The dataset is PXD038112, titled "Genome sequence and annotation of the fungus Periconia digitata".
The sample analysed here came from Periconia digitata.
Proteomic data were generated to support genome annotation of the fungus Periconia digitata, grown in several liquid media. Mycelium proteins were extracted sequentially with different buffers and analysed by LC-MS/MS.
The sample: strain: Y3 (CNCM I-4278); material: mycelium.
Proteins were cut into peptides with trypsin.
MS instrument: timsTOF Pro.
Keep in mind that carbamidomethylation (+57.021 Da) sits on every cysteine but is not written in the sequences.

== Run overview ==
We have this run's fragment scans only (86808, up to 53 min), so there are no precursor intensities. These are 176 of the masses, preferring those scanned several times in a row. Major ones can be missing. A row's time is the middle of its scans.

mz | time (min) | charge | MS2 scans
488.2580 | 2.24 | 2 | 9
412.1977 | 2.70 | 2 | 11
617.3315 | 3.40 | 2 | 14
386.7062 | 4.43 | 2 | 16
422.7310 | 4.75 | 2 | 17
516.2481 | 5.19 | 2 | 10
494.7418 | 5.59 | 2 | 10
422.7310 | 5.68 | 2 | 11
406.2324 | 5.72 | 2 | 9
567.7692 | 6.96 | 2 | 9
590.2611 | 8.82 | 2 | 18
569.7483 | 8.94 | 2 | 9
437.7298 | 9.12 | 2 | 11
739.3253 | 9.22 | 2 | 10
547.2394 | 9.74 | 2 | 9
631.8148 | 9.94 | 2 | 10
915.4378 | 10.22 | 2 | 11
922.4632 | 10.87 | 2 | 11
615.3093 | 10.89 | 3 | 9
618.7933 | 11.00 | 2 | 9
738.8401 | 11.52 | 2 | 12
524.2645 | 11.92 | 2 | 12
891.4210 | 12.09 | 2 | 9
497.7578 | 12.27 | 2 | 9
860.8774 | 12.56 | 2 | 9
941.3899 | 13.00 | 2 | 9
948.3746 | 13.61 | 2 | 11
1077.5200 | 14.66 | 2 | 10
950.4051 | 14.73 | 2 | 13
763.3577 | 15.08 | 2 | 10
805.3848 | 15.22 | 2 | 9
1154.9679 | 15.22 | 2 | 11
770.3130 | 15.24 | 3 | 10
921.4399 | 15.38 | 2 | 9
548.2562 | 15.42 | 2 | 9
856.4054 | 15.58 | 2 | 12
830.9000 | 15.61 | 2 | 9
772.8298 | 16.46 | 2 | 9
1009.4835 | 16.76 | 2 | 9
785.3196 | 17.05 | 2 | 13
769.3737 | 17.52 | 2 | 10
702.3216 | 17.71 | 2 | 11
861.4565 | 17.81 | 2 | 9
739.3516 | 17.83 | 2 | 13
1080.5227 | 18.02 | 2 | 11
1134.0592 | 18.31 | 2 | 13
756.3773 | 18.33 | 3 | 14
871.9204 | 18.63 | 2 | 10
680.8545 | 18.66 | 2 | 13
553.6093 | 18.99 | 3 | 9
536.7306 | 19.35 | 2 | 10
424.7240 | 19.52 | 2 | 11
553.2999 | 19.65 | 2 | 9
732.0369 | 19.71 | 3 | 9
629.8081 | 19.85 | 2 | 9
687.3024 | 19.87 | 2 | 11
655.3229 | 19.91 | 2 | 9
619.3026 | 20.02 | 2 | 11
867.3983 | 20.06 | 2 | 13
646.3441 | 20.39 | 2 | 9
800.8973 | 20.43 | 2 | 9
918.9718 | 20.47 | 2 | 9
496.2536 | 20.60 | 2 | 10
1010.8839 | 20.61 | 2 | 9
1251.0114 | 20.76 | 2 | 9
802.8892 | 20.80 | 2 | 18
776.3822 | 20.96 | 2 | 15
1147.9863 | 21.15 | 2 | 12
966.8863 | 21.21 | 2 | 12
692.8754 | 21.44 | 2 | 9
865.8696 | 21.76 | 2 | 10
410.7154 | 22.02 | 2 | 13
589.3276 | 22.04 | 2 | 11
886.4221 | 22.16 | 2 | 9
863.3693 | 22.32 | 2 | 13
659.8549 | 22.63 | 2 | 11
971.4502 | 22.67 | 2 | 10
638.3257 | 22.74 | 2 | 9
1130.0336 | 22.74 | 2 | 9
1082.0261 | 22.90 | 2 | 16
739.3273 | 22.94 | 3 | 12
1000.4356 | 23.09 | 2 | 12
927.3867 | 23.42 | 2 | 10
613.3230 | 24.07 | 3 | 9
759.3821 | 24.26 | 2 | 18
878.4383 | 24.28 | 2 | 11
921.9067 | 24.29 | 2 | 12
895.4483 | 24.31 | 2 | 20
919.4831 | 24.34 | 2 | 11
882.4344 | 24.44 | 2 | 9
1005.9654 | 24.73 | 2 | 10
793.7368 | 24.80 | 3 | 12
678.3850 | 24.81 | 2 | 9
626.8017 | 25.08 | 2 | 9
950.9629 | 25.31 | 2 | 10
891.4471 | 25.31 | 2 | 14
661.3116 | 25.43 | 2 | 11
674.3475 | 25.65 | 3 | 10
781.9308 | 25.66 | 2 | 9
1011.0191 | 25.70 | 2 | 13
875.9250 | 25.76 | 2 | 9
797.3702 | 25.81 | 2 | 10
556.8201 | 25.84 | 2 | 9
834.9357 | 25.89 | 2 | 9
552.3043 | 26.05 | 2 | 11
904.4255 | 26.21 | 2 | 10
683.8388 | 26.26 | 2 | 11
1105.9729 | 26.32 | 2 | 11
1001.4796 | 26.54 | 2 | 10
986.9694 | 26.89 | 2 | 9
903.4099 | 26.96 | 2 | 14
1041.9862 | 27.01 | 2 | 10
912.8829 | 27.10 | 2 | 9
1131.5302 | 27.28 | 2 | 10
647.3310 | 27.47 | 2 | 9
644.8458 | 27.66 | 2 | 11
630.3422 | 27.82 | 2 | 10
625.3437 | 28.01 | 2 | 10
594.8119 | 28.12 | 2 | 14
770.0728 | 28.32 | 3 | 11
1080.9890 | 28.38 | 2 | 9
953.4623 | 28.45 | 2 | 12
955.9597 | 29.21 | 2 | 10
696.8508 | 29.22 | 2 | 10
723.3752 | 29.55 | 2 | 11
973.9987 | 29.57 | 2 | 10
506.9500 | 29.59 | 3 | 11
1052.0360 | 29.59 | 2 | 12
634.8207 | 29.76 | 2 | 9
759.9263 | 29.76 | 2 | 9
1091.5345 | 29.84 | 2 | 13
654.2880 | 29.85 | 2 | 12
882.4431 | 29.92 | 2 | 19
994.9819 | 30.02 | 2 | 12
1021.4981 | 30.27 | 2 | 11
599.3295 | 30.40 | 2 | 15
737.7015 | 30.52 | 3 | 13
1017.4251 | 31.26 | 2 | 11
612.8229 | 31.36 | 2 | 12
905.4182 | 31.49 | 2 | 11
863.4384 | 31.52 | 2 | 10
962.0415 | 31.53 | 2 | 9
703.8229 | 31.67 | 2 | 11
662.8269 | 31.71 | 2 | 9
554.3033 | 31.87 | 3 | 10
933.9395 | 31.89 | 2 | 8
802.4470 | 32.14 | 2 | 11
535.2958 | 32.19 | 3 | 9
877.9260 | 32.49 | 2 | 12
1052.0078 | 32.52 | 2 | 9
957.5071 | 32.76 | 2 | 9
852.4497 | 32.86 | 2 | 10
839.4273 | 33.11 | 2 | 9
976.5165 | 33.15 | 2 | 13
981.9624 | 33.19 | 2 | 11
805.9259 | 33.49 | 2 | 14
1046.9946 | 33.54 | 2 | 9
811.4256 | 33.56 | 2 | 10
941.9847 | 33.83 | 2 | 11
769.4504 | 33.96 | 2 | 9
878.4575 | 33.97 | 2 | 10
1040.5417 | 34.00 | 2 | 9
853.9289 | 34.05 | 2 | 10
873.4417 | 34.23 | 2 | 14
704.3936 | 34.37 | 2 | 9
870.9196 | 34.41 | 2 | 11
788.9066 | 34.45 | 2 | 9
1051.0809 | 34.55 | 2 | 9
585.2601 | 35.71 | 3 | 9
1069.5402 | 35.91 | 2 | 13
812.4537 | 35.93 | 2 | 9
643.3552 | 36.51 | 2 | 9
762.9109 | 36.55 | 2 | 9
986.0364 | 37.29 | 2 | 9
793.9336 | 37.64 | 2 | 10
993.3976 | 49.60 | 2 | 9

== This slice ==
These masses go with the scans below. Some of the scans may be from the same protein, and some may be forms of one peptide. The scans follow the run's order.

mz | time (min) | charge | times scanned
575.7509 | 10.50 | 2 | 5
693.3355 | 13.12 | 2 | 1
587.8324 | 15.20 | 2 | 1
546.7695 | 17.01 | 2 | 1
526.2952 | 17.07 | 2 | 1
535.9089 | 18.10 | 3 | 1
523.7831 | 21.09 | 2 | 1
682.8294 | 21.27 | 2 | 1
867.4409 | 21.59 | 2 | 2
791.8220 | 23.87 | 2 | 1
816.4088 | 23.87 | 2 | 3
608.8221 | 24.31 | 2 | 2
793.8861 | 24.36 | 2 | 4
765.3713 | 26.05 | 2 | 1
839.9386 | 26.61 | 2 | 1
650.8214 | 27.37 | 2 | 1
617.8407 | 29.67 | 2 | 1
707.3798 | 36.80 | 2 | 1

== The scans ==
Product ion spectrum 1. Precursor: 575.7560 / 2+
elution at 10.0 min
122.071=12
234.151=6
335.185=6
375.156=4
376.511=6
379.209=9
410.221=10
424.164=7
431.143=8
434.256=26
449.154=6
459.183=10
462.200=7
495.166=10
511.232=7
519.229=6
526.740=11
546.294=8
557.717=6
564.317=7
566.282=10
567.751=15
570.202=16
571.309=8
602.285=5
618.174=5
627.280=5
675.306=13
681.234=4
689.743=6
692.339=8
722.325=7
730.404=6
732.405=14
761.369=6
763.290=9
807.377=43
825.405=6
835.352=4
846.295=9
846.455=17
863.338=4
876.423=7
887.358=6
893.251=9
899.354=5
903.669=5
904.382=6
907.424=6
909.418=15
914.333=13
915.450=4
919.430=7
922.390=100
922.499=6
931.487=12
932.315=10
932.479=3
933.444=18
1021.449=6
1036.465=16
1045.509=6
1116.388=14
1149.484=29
Fragment ions:
335.185 y3
434.256 y4
511.232 y9^2
570.202 b5-H2O
675.306 y6-NH3
692.339 y6
899.354 b8-H2O
904.382 y8-H2O
922.390 y8
1021.449 y9
Interpretation: EVDDEEVTSK
Reliability: 99%
From: Endoplasmic reticulum lectin (PDIGIT_LOCUS5124, A0A9W4XP12)

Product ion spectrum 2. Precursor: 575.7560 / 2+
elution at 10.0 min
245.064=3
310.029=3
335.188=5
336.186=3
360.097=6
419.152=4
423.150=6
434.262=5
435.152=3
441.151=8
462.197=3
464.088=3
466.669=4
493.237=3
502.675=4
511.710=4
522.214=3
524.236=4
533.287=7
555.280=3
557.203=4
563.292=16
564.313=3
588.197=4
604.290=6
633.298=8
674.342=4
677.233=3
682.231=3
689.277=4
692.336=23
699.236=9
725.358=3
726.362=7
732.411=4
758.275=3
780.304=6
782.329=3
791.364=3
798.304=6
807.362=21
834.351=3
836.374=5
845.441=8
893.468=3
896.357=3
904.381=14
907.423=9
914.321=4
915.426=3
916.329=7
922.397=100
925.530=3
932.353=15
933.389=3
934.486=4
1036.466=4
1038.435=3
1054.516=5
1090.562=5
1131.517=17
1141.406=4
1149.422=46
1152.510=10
Fragment ions:
335.188 y3
360.097 DDE internal
441.151 b4-H2O
563.292 y5
692.336 y6
699.236 b6-H2O
798.304 b7-H2O
807.362 y7
904.381 y8-H2O
Interpretation: EVDDEEVTSK
Reliability: 99%
From: Endoplasmic reticulum lectin (PDIGIT_LOCUS5124, A0A9W4XP12)

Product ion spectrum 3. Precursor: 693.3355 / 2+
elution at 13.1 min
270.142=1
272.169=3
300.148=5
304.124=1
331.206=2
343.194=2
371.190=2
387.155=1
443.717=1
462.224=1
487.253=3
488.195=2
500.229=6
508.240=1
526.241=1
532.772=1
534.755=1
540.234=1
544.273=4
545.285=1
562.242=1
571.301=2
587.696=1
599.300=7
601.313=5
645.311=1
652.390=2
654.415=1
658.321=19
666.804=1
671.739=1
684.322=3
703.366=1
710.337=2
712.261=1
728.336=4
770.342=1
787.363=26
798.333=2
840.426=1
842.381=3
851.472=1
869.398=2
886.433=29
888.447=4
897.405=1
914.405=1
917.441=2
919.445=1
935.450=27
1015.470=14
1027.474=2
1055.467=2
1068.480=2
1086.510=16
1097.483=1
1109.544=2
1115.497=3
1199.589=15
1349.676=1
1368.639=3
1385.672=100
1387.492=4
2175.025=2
Fragment ions:
272.169 y2
300.148 b3
343.194 a4
371.190 b4
443.717 y8^2
487.253 y4
500.229 b5
508.240 y9^2
534.755 y10-H2O^2
544.273 y5
571.301 a6
599.300 b6
658.321 y6
684.322 p-H2O^2
710.337 b7-H2O
728.336 b7
770.342 y7-NH3
787.363 y7
842.381 b8
869.398 y8-NH3
886.433 y8
1015.470 y9
1068.480 y10-H2O
1086.510 y10
1199.589 y11
Interpretation: GEIAEVENGSQPR
Reliability: 99%
From: Glycine cleavage system P protein (PDIGIT_LOCUS13125, A0A9W4UR72)

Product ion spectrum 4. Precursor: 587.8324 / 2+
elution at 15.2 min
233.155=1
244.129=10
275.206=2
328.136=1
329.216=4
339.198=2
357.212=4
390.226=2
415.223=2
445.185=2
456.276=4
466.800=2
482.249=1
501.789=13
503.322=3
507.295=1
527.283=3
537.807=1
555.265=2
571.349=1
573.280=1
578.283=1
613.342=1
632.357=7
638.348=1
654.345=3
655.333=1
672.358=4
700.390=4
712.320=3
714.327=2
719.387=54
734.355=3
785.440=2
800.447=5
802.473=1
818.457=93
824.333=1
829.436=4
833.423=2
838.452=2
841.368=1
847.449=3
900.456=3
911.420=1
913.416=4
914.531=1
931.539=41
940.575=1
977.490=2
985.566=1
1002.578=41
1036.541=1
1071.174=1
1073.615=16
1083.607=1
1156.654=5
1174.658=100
Fragment ions:
244.129 b3
275.206 y2
329.216 a4
339.198 b4-H2O
357.212 b4
390.226 y3
456.276 b5
501.789 y9^2
503.322 y4
632.357 y5
654.345 b7-H2O
672.358 b7
719.387 y6
785.440 b8
800.447 y7-H2O
818.457 y7
900.456 b9
914.531 y8-NH3
931.539 y8
985.566 y9-NH3
1002.578 y9
1073.615 y10
1174.658 p
Interpretation: TAAIVSELDKK
Reliability: 99%
From: Glycine cleavage system P protein (PDIGIT_LOCUS13125, A0A9W4UR72)

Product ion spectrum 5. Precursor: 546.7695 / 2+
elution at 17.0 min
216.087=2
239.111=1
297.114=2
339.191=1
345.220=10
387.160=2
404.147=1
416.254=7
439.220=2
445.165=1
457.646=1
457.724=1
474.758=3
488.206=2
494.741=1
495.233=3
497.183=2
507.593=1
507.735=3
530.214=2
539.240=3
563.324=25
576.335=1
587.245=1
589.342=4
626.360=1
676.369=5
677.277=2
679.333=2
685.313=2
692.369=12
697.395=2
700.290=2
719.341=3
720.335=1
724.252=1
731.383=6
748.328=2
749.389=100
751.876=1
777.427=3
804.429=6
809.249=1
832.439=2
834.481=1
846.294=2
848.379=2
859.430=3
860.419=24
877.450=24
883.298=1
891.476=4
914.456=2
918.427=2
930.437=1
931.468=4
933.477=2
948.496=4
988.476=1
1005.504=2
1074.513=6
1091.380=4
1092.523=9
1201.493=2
Fragment ions:
345.220 y3
416.254 y4
439.220 y8^2
474.758 y9^2
494.741 y10-NH3^2
530.214 b6
563.324 y5
677.277 b7
692.369 y6
731.383 y7-H2O
748.328 b8
749.389 y7
859.430 y8-H2O
860.419 y8-NH3
877.450 y8
918.427 b10
931.468 y9-NH3
948.496 y9
988.476 y10-NH3
1005.504 y10
Interpretation: SGAQGEFAGLR
Reliability: 99%
From: Glycine cleavage system P protein (PDIGIT_LOCUS13125, A0A9W4UR72)

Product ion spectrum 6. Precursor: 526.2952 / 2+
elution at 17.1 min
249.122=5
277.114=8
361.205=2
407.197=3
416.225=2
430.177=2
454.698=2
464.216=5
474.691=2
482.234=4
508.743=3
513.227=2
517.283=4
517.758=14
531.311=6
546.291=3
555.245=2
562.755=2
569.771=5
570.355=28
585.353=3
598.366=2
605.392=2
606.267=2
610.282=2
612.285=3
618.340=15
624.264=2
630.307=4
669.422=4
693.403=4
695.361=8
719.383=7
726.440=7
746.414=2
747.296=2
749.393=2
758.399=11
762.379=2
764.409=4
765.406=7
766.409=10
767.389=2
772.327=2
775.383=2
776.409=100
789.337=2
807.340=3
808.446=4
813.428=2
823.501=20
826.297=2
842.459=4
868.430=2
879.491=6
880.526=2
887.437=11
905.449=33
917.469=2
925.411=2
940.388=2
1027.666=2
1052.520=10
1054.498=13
Fragment ions:
464.216 b7-H2O
482.234 b7
517.283 p-H2O^2
570.355 y6
669.422 y7
726.440 y8
749.393 b10
823.501 y9
880.526 y10
Interpretation: GGGGPGVGPIGVK
Reliability: 99%
From: Glycine cleavage system P protein (PDIGIT_LOCUS13125, A0A9W4UR72)

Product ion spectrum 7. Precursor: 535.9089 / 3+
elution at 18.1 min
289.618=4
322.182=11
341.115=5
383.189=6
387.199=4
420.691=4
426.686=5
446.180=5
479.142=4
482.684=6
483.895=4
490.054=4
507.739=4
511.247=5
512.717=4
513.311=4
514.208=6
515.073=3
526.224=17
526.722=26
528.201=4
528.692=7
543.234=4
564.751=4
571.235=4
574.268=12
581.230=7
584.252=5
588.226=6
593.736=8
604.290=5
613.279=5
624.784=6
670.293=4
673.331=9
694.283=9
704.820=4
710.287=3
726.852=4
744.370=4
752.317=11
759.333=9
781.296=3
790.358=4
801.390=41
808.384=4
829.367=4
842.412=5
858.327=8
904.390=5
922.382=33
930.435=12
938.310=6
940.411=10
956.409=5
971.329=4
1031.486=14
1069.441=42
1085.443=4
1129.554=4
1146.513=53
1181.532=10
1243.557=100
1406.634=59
Fragment ions:
322.182 y2
507.739 y9-NH3^2
564.751 y10-H2O^2
574.268 y4
613.279 y11-H2O^2
673.331 y5
744.370 y6
759.333 y13-NH3^2
801.390 y7
930.435 y8
1031.486 y9
1146.513 y10
1243.557 y11
1406.634 y12
Interpretation: AQYPDTEGAVHDFR
Reliability: 99%
From: Glycine cleavage system P protein (PDIGIT_LOCUS13125, A0A9W4UR72)

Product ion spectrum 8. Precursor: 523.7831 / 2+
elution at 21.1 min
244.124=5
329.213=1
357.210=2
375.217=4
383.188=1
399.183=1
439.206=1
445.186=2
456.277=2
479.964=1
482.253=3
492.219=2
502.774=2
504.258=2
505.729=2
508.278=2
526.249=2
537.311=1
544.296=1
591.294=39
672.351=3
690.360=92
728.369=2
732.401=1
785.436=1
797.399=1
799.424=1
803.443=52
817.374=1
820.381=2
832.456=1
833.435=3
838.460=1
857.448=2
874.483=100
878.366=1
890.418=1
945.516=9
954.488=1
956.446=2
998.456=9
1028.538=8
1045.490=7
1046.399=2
Compared with scan 4, this peptide measures about 128.10 Da lighter. Recurring here: that scan's b3, b4, b5, b7 and b8. Moved by the same mass: that scan's y4 to 375.217 (y3 here), y5 to 504.258 (y4 here), y6 to 591.294 (y5 here), y7 to 690.360 (y6 here), y8 to 803.443 (y7 here).
Fragment ions:
244.124 b3
329.213 a4
357.210 b4
375.217 y3
445.186 SELD internal
456.277 b5
504.258 y4
591.294 y5
672.351 b7
690.360 y6
785.436 b8
803.443 y7
857.448 y8-NH3
874.483 y8
945.516 y9
Interpretation: TAAIVSELDK
Reliability: 99%
From: Glycine cleavage system P protein (PDIGIT_LOCUS13125, A0A9W4UR72)

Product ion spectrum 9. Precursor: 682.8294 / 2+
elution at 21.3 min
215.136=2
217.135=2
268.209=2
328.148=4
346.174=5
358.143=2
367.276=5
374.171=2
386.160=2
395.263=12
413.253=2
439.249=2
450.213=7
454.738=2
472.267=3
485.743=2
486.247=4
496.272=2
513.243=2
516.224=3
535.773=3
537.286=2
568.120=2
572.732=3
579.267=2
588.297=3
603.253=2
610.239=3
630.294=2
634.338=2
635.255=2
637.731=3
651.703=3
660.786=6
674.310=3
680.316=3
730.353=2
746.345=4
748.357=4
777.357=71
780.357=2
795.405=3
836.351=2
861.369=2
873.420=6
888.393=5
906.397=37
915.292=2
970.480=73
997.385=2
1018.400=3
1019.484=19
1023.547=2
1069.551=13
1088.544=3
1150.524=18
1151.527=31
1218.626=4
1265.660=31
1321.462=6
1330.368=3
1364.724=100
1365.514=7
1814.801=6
Fragment ions:
215.136 b2
328.148 EPT internal
346.174 b3
374.171 MIE internal
450.213 y4
579.267 y5
588.297 b5
674.310 p-NH3^2
680.316 y6
777.357 y7
888.393 y8-H2O
906.397 y8
1019.484 y9
1150.524 y10
Interpretation: TLMIEPTESESK
Reliability: 99%
From: Glycine cleavage system P protein (PDIGIT_LOCUS13125, A0A9W4UR72)

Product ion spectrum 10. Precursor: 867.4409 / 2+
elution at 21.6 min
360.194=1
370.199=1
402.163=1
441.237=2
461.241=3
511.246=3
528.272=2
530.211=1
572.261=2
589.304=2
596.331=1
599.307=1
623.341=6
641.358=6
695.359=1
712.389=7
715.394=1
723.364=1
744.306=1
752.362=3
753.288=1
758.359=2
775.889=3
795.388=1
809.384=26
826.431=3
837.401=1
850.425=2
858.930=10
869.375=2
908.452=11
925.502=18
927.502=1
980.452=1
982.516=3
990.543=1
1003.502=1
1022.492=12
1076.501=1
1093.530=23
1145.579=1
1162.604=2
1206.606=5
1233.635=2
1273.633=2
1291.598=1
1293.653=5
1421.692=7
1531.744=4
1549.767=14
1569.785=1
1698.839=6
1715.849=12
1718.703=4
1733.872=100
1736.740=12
Fragment ions:
360.194 y3
441.237 b4
461.241 y4
511.246 b5-NH3
528.272 b5
589.304 y5
623.341 b6-H2O
641.358 b6
695.359 b7-NH3
712.389 b7
752.362 y6
809.384 y7
826.431 b8
858.930 p-NH3^2
908.452 y8
925.502 b9
982.516 b10
1022.492 y9
1076.501 y10-NH3
1093.530 y10
1145.579 b11
1206.606 y11
1273.633 b12
1293.653 y12
1421.692 y13
1531.744 y14-H2O
1549.767 y14
1733.872 p
Interpretation: ALQQSIANVGYQTGQR
Reliability: 99%
From: Glycine cleavage system P protein (PDIGIT_LOCUS13125, A0A9W4UR72)

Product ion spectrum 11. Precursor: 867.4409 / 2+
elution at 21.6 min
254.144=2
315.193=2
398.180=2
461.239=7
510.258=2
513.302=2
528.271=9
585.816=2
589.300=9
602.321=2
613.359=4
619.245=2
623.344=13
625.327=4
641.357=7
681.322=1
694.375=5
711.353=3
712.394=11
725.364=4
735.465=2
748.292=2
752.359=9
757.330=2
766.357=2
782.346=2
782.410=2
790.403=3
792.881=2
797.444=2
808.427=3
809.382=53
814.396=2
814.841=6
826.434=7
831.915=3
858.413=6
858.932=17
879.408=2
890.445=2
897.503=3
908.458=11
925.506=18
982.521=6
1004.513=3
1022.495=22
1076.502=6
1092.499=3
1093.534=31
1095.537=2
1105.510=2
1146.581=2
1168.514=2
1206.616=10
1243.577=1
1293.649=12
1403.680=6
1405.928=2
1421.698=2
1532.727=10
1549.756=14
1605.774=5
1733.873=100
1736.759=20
The same precursor as scan 10 and at about the same time. The peaks in common include that scan's y7, y8, y9, y10, y11, y12, y13 and y14.
Fragment ions:
461.239 y4
510.258 b5-H2O
528.271 b5
589.300 y5
613.359 a6
623.344 b6-H2O
641.357 b6
694.375 b7-H2O
711.353 y13^2
712.394 b7
752.359 y6
808.427 b8-H2O
809.382 y7
826.434 b8
831.915 y15^2
858.932 p-NH3^2
890.445 y8-H2O
897.503 a9
908.458 y8
925.506 b9
982.521 b10
1022.495 y9
1076.502 y10-NH3
1093.534 y10
1206.616 y11
1293.649 y12
1403.680 y13-H2O
1421.698 y13
1532.727 y14-NH3
1549.756 y14
1733.873 p
Interpretation: ALQQSIANVGYQTGQR
Reliability: 99%
From: Glycine cleavage system P protein (PDIGIT_LOCUS13125, A0A9W4UR72)

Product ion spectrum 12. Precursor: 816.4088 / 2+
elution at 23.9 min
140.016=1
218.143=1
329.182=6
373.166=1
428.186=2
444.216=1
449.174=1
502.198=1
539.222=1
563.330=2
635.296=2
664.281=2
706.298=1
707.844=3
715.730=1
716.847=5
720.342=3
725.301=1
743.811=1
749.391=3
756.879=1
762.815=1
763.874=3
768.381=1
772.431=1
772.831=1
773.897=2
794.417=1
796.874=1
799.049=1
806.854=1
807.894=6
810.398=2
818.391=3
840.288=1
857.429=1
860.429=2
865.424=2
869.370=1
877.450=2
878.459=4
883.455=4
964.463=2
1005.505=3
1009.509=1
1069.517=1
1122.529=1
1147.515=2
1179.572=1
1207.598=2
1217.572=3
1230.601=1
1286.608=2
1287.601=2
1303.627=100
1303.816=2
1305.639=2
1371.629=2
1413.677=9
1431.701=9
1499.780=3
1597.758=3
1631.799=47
Against scan 5, this peptide measures about 539.28 Da heavier. Shared peaks include that scan's y5, y7, y8 and y10. Shifted by that mass: that scan's b8 to 1287.601 (b13 here).
Fragment ions:
329.182 b3
563.330 y5
707.844 y14-NH3^2
749.391 y7
763.874 y15-H2O^2
807.894 p-NH3^2
860.429 y8-NH3
865.424 b9-H2O
877.450 y8
1005.505 y10
1286.608 y13-NH3
1287.601 b13
1303.627 y13
1413.677 y14-H2O
1431.701 y14
Interpretation: SLQPNSGAQGEFAGLR
Reliability: 90%
From: Glycine cleavage system P protein (PDIGIT_LOCUS13125, A0A9W4UR72)

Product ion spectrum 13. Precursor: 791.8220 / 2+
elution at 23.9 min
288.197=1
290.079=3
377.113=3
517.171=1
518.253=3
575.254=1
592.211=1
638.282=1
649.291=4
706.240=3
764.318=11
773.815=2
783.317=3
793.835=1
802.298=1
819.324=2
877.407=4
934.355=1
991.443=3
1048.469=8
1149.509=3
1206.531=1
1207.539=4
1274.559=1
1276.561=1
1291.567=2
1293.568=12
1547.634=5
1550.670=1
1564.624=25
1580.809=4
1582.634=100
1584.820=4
Fragment ions:
288.197 y2
290.079 b2
377.113 b3
517.171 b5-H2O
518.253 y4
575.254 y10^2
638.282 y12-H2O^2
649.291 y5
706.240 b7
764.318 y6
783.317 p-NH3^2
802.298 b8-NH3
819.324 b8
877.407 y7
934.355 b9
991.443 y8
1048.469 y9
1149.509 y10
1206.531 y11
1293.568 y12
1582.634 p
Interpretation: CESGTGNLDMDDLR
Reliability: 99%
From: Glycine cleavage system P protein (PDIGIT_LOCUS13125, A0A9W4UR72)

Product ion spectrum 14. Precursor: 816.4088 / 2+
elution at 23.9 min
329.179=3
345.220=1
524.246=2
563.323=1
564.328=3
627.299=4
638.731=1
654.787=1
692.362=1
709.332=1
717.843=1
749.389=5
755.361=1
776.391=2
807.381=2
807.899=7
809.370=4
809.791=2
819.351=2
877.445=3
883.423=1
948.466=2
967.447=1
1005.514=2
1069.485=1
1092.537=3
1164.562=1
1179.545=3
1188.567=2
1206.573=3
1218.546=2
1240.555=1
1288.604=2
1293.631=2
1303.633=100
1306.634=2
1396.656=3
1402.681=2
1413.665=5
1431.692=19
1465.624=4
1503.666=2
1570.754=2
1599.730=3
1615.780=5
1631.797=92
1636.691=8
The same precursor as scan 12 and at about the same time. Recurring here: scan 12's b3, y5, y7, y8, y10, y13 and y14.
Fragment ions:
329.179 b3
345.220 y3
563.323 y5
627.299 b6
692.362 y6
749.389 y7
755.361 b8
807.899 p-NH3^2
877.445 y8
883.423 b9
948.466 y9
1005.514 y10
1069.485 b11
1092.537 y11
1188.567 y12-H2O
1206.573 y12
1303.633 y13
1413.665 y14-H2O
1431.692 y14
1631.797 p
Interpretation: SLQPNSGAQGEFAGLR
Reliability: 99%
From: Glycine cleavage system P protein (PDIGIT_LOCUS13125, A0A9W4UR72)

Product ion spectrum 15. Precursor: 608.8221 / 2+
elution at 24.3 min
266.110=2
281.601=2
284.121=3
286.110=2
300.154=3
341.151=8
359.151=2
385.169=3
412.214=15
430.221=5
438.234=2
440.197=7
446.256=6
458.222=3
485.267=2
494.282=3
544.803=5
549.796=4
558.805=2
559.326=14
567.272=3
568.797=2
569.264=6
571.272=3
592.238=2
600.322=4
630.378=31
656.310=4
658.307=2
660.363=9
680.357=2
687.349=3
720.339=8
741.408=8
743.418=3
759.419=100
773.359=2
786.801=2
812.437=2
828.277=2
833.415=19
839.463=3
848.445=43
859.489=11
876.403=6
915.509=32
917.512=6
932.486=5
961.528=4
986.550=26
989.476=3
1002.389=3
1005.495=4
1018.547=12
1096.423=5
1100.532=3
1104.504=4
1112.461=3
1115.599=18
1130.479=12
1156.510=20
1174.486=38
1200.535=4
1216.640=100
Fragment ions:
284.121 b3-H2O
300.154 VEA internal
359.151 b4
446.256 y4
458.222 b5
485.267 y10-NH3^2
569.264 b6-H2O
630.378 y6
658.307 b7
741.408 y7-H2O
759.419 y7
915.509 y9
986.550 y10
1216.640 p
Interpretation: ETAGVEAIDIAK
Reliability: 95%
From: Glycine cleavage system P protein (PDIGIT_LOCUS13125, A0A9W4UR72)

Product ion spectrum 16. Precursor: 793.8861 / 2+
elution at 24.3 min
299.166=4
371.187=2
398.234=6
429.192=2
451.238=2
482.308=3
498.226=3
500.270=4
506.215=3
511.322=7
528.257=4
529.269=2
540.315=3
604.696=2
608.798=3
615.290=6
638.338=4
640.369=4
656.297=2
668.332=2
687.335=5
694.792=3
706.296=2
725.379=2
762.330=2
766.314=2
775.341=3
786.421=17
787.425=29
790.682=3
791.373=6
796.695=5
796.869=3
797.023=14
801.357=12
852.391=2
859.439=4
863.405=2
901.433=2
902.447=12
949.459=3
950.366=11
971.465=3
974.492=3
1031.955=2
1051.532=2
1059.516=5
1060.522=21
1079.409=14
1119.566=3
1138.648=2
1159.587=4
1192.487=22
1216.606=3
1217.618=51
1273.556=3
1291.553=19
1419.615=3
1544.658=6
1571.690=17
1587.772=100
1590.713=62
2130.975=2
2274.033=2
Fragment ions:
429.192 b4
451.238 y8^2
500.270 a5
528.257 b5
615.290 b6
668.332 b7-H2O
786.421 y7
801.357 b8
901.433 y8
1059.516 y10
Interpretation: LEGEVSADPPAAFQR
Reliability: 90%
From: Glycine cleavage system P protein (PDIGIT_LOCUS13125, A0A9W4UR72)

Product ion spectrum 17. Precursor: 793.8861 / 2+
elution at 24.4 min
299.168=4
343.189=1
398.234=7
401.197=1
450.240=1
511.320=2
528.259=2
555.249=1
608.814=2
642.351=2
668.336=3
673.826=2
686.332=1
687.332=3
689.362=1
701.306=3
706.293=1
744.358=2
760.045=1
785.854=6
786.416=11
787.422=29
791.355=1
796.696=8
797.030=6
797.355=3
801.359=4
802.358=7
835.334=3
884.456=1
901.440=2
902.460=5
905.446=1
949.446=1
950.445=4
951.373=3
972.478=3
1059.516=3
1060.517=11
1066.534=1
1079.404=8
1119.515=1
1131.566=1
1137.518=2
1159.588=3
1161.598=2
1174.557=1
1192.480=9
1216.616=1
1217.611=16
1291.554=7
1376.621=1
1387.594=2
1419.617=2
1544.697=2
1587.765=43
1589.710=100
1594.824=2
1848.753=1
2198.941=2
The same precursor as scan 16 and at about the same time. Shared peaks include scan 16's b5, b8, y7, y8 and y10.
Fragment ions:
450.240 y3
528.259 b5
686.332 b7
689.362 y6
786.416 y7
801.359 b8
901.440 y8
972.478 y9
1059.516 y10
1119.515 b12-H2O
1137.518 b12
Interpretation: LEGEVSADPPAAFQR
Reliability: 90%
From: Glycine cleavage system P protein (PDIGIT_LOCUS13125, A0A9W4UR72)

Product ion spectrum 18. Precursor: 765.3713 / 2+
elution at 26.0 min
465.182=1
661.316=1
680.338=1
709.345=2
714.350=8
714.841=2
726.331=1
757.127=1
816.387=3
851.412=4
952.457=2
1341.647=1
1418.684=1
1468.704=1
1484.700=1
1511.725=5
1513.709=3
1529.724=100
Fragment ions:
661.316 b6-H2O
714.350 y6
714.841 y12^2
816.387 b7
851.412 y7
952.457 y8
1341.647 y11
1529.724 p
Interpretation: TSEFLTHPVFNTH
Reliability: 90%
From: Glycine cleavage system P protein (PDIGIT_LOCUS13125, A0A9W4UR72)

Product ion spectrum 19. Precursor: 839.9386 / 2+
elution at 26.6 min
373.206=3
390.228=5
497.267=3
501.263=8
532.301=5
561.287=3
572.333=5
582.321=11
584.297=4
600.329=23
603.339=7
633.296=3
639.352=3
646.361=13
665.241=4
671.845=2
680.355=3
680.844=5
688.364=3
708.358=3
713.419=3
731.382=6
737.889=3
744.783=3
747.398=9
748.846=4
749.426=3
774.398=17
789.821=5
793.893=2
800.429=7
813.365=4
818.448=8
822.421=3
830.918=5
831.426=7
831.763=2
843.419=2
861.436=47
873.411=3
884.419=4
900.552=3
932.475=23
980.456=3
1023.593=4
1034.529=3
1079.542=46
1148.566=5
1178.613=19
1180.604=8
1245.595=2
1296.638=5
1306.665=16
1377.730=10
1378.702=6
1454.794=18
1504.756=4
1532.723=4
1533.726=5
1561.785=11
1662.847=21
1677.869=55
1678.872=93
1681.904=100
Fragment ions:
373.206 b4
501.263 b5
532.301 y5
572.333 a6
582.321 b6-H2O
600.329 b6
680.355 y13-H2O^2
680.844 y13-NH3^2
747.398 b7
774.398 y7
800.429 b8-H2O
818.448 b8
830.918 p-H2O^2
831.426 p-NH3^2
843.419 y8-H2O
861.436 y8
932.475 y9
1079.542 y10
1178.613 y11
1306.665 y12
1678.872 p
Interpretation: STIAQVFASQNGTQVK
Reliability: 99%
From: Glycine cleavage system P protein (PDIGIT_LOCUS13125, A0A9W4UR72)

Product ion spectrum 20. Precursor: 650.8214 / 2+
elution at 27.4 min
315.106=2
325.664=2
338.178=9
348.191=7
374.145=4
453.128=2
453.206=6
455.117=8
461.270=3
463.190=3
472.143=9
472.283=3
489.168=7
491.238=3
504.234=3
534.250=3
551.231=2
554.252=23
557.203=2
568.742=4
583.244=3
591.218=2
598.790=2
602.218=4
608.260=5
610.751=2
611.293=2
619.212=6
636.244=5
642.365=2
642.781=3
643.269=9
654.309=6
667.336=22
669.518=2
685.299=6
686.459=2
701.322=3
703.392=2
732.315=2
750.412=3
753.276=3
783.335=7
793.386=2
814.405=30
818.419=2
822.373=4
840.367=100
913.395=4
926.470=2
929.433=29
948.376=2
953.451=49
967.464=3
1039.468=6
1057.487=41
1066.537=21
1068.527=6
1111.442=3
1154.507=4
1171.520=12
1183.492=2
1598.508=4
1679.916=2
Fragment ions:
348.191 b3
461.270 b4
491.238 y4
598.790 y10-NH3^2
654.309 y5
783.335 y6
822.373 y7-H2O
840.367 y7
953.451 y8
1066.537 y9
1154.507 b10
Interpretation: SFILGEYSEQK
Reliability: 99%
From: Endoplasmic reticulum lectin (PDIGIT_LOCUS5124, A0A9W4XP12)
Further peaks fit a co-eluting peptide: MNQDFLTDYR, charge 2, m/z 651.78; its peaks: y2 338.178, b3 374.145, y3 453.206, y4 554.252, b5 636.244, y5 667.336, y6 814.405, y7 929.433, y8 1057.487

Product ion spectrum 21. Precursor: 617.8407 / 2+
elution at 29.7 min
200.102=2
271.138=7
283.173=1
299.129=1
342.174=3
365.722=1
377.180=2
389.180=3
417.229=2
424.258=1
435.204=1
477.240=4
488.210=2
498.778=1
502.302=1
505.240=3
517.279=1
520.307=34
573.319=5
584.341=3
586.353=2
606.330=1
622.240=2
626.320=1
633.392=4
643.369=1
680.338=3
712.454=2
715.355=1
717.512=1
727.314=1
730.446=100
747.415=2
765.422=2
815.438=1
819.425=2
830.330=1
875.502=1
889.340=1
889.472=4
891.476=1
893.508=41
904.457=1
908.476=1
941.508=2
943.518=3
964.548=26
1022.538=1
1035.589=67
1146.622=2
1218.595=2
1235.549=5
Fragment ions:
200.102 b2
271.138 b3
342.174 b4
365.722 y6^2
477.240 a5
488.210 b5-NH3
502.302 y4-H2O
505.240 b5
520.307 y4
584.341 PLPYL internal
633.392 y5
730.446 y6
893.508 y7
964.548 y8
1035.589 y9
1146.622 y10-NH3
Interpretation: AQAAYPLPYLK
Reliability: 99%
From: Glycine cleavage system P protein (PDIGIT_LOCUS13125, A0A9W4UR72)

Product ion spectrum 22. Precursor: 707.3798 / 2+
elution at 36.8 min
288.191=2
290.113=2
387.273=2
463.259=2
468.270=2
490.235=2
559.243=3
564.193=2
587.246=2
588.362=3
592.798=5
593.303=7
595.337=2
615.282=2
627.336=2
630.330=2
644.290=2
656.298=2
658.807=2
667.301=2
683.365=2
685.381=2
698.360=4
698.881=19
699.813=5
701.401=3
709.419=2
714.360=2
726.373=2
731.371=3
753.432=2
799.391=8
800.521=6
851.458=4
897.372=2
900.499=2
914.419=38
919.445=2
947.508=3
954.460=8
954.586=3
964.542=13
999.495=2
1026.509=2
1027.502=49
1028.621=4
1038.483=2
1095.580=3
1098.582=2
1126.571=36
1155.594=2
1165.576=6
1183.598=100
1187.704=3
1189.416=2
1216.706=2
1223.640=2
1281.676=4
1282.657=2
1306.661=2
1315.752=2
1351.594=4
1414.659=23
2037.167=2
Fragment ions:
288.191 y3
799.391 b7
900.499 y9
914.419 b8
1027.502 b9
1098.582 a10
1126.571 b10
1155.594 a11
1165.576 b11-H2O
1183.598 b11
1282.657 b12
Interpretation: RVEELGDDLVGVL
Reliability: 99%
From: Glycine cleavage system P protein (PDIGIT_LOCUS13125, A0A9W4UR72)

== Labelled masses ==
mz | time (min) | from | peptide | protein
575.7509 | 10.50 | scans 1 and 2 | EVDDEEVTSK | Endoplasmic reticulum lectin (A0A9W4XP12)
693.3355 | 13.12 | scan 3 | GEIAEVENGSQPR | Glycine cleavage system P protein (A0A9W4UR72)
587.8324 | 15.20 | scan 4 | TAAIVSELDKK | Glycine cleavage system P protein (A0A9W4UR72)
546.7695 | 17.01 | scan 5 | SGAQGEFAGLR | Glycine cleavage system P protein (A0A9W4UR72)
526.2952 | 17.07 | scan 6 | GGGGPGVGPIGVK | Glycine cleavage system P protein (A0A9W4UR72)
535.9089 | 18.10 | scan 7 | AQYPDTEGAVHDFR | Glycine cleavage system P protein (A0A9W4UR72)
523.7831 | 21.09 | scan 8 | TAAIVSELDK | Glycine cleavage system P protein (A0A9W4UR72)
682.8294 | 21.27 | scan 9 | TLMIEPTESESK | Glycine cleavage system P protein (A0A9W4UR72)
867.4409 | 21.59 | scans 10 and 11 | ALQQSIANVGYQTGQR | Glycine cleavage system P protein (A0A9W4UR72)
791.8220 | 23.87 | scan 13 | CESGTGNLDMDDLR | Glycine cleavage system P protein (A0A9W4UR72)
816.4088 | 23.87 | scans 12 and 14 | SLQPNSGAQGEFAGLR | Glycine cleavage system P protein (A0A9W4UR72)
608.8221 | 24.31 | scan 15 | ETAGVEAIDIAK | Glycine cleavage system P protein (A0A9W4UR72)
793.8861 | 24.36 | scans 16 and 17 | LEGEVSADPPAAFQR | Glycine cleavage system P protein (A0A9W4UR72)
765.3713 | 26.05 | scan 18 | TSEFLTHPVFNTH | Glycine cleavage system P protein (A0A9W4UR72)
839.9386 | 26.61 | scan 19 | STIAQVFASQNGTQVK | Glycine cleavage system P protein (A0A9W4UR72)
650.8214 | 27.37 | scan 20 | SFILGEYSEQK | Endoplasmic reticulum lectin (A0A9W4XP12)
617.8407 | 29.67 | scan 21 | AQAAYPLPYLK | Glycine cleavage system P protein (A0A9W4UR72)
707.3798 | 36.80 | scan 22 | RVEELGDDLVGVL | Glycine cleavage system P protein (A0A9W4UR72)

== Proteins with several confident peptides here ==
- Scans 1, 2 and 20: 2 peptides of Endoplasmic reticulum lectin (PDIGIT_LOCUS5124, A0A9W4XP12). These scans cover residues 193-203 and 222-231 of its 548 residues.
- Scans 3, 4, 5, 6, 7, 8, 9, 10, 11, 12, 13, 14, 15, 16, 17, 18, 19, 21 and 22: 16 peptides of Glycine cleavage system P protein (PDIGIT_LOCUS13125, A0A9W4UR72). These scans cover residues 302-328, 468-483, 504-514, 540-555, 558-585, 669-684, 727-740, 819-831, 927-938, 957-968, 983-995 and 1023-1033 of its 1076 residues.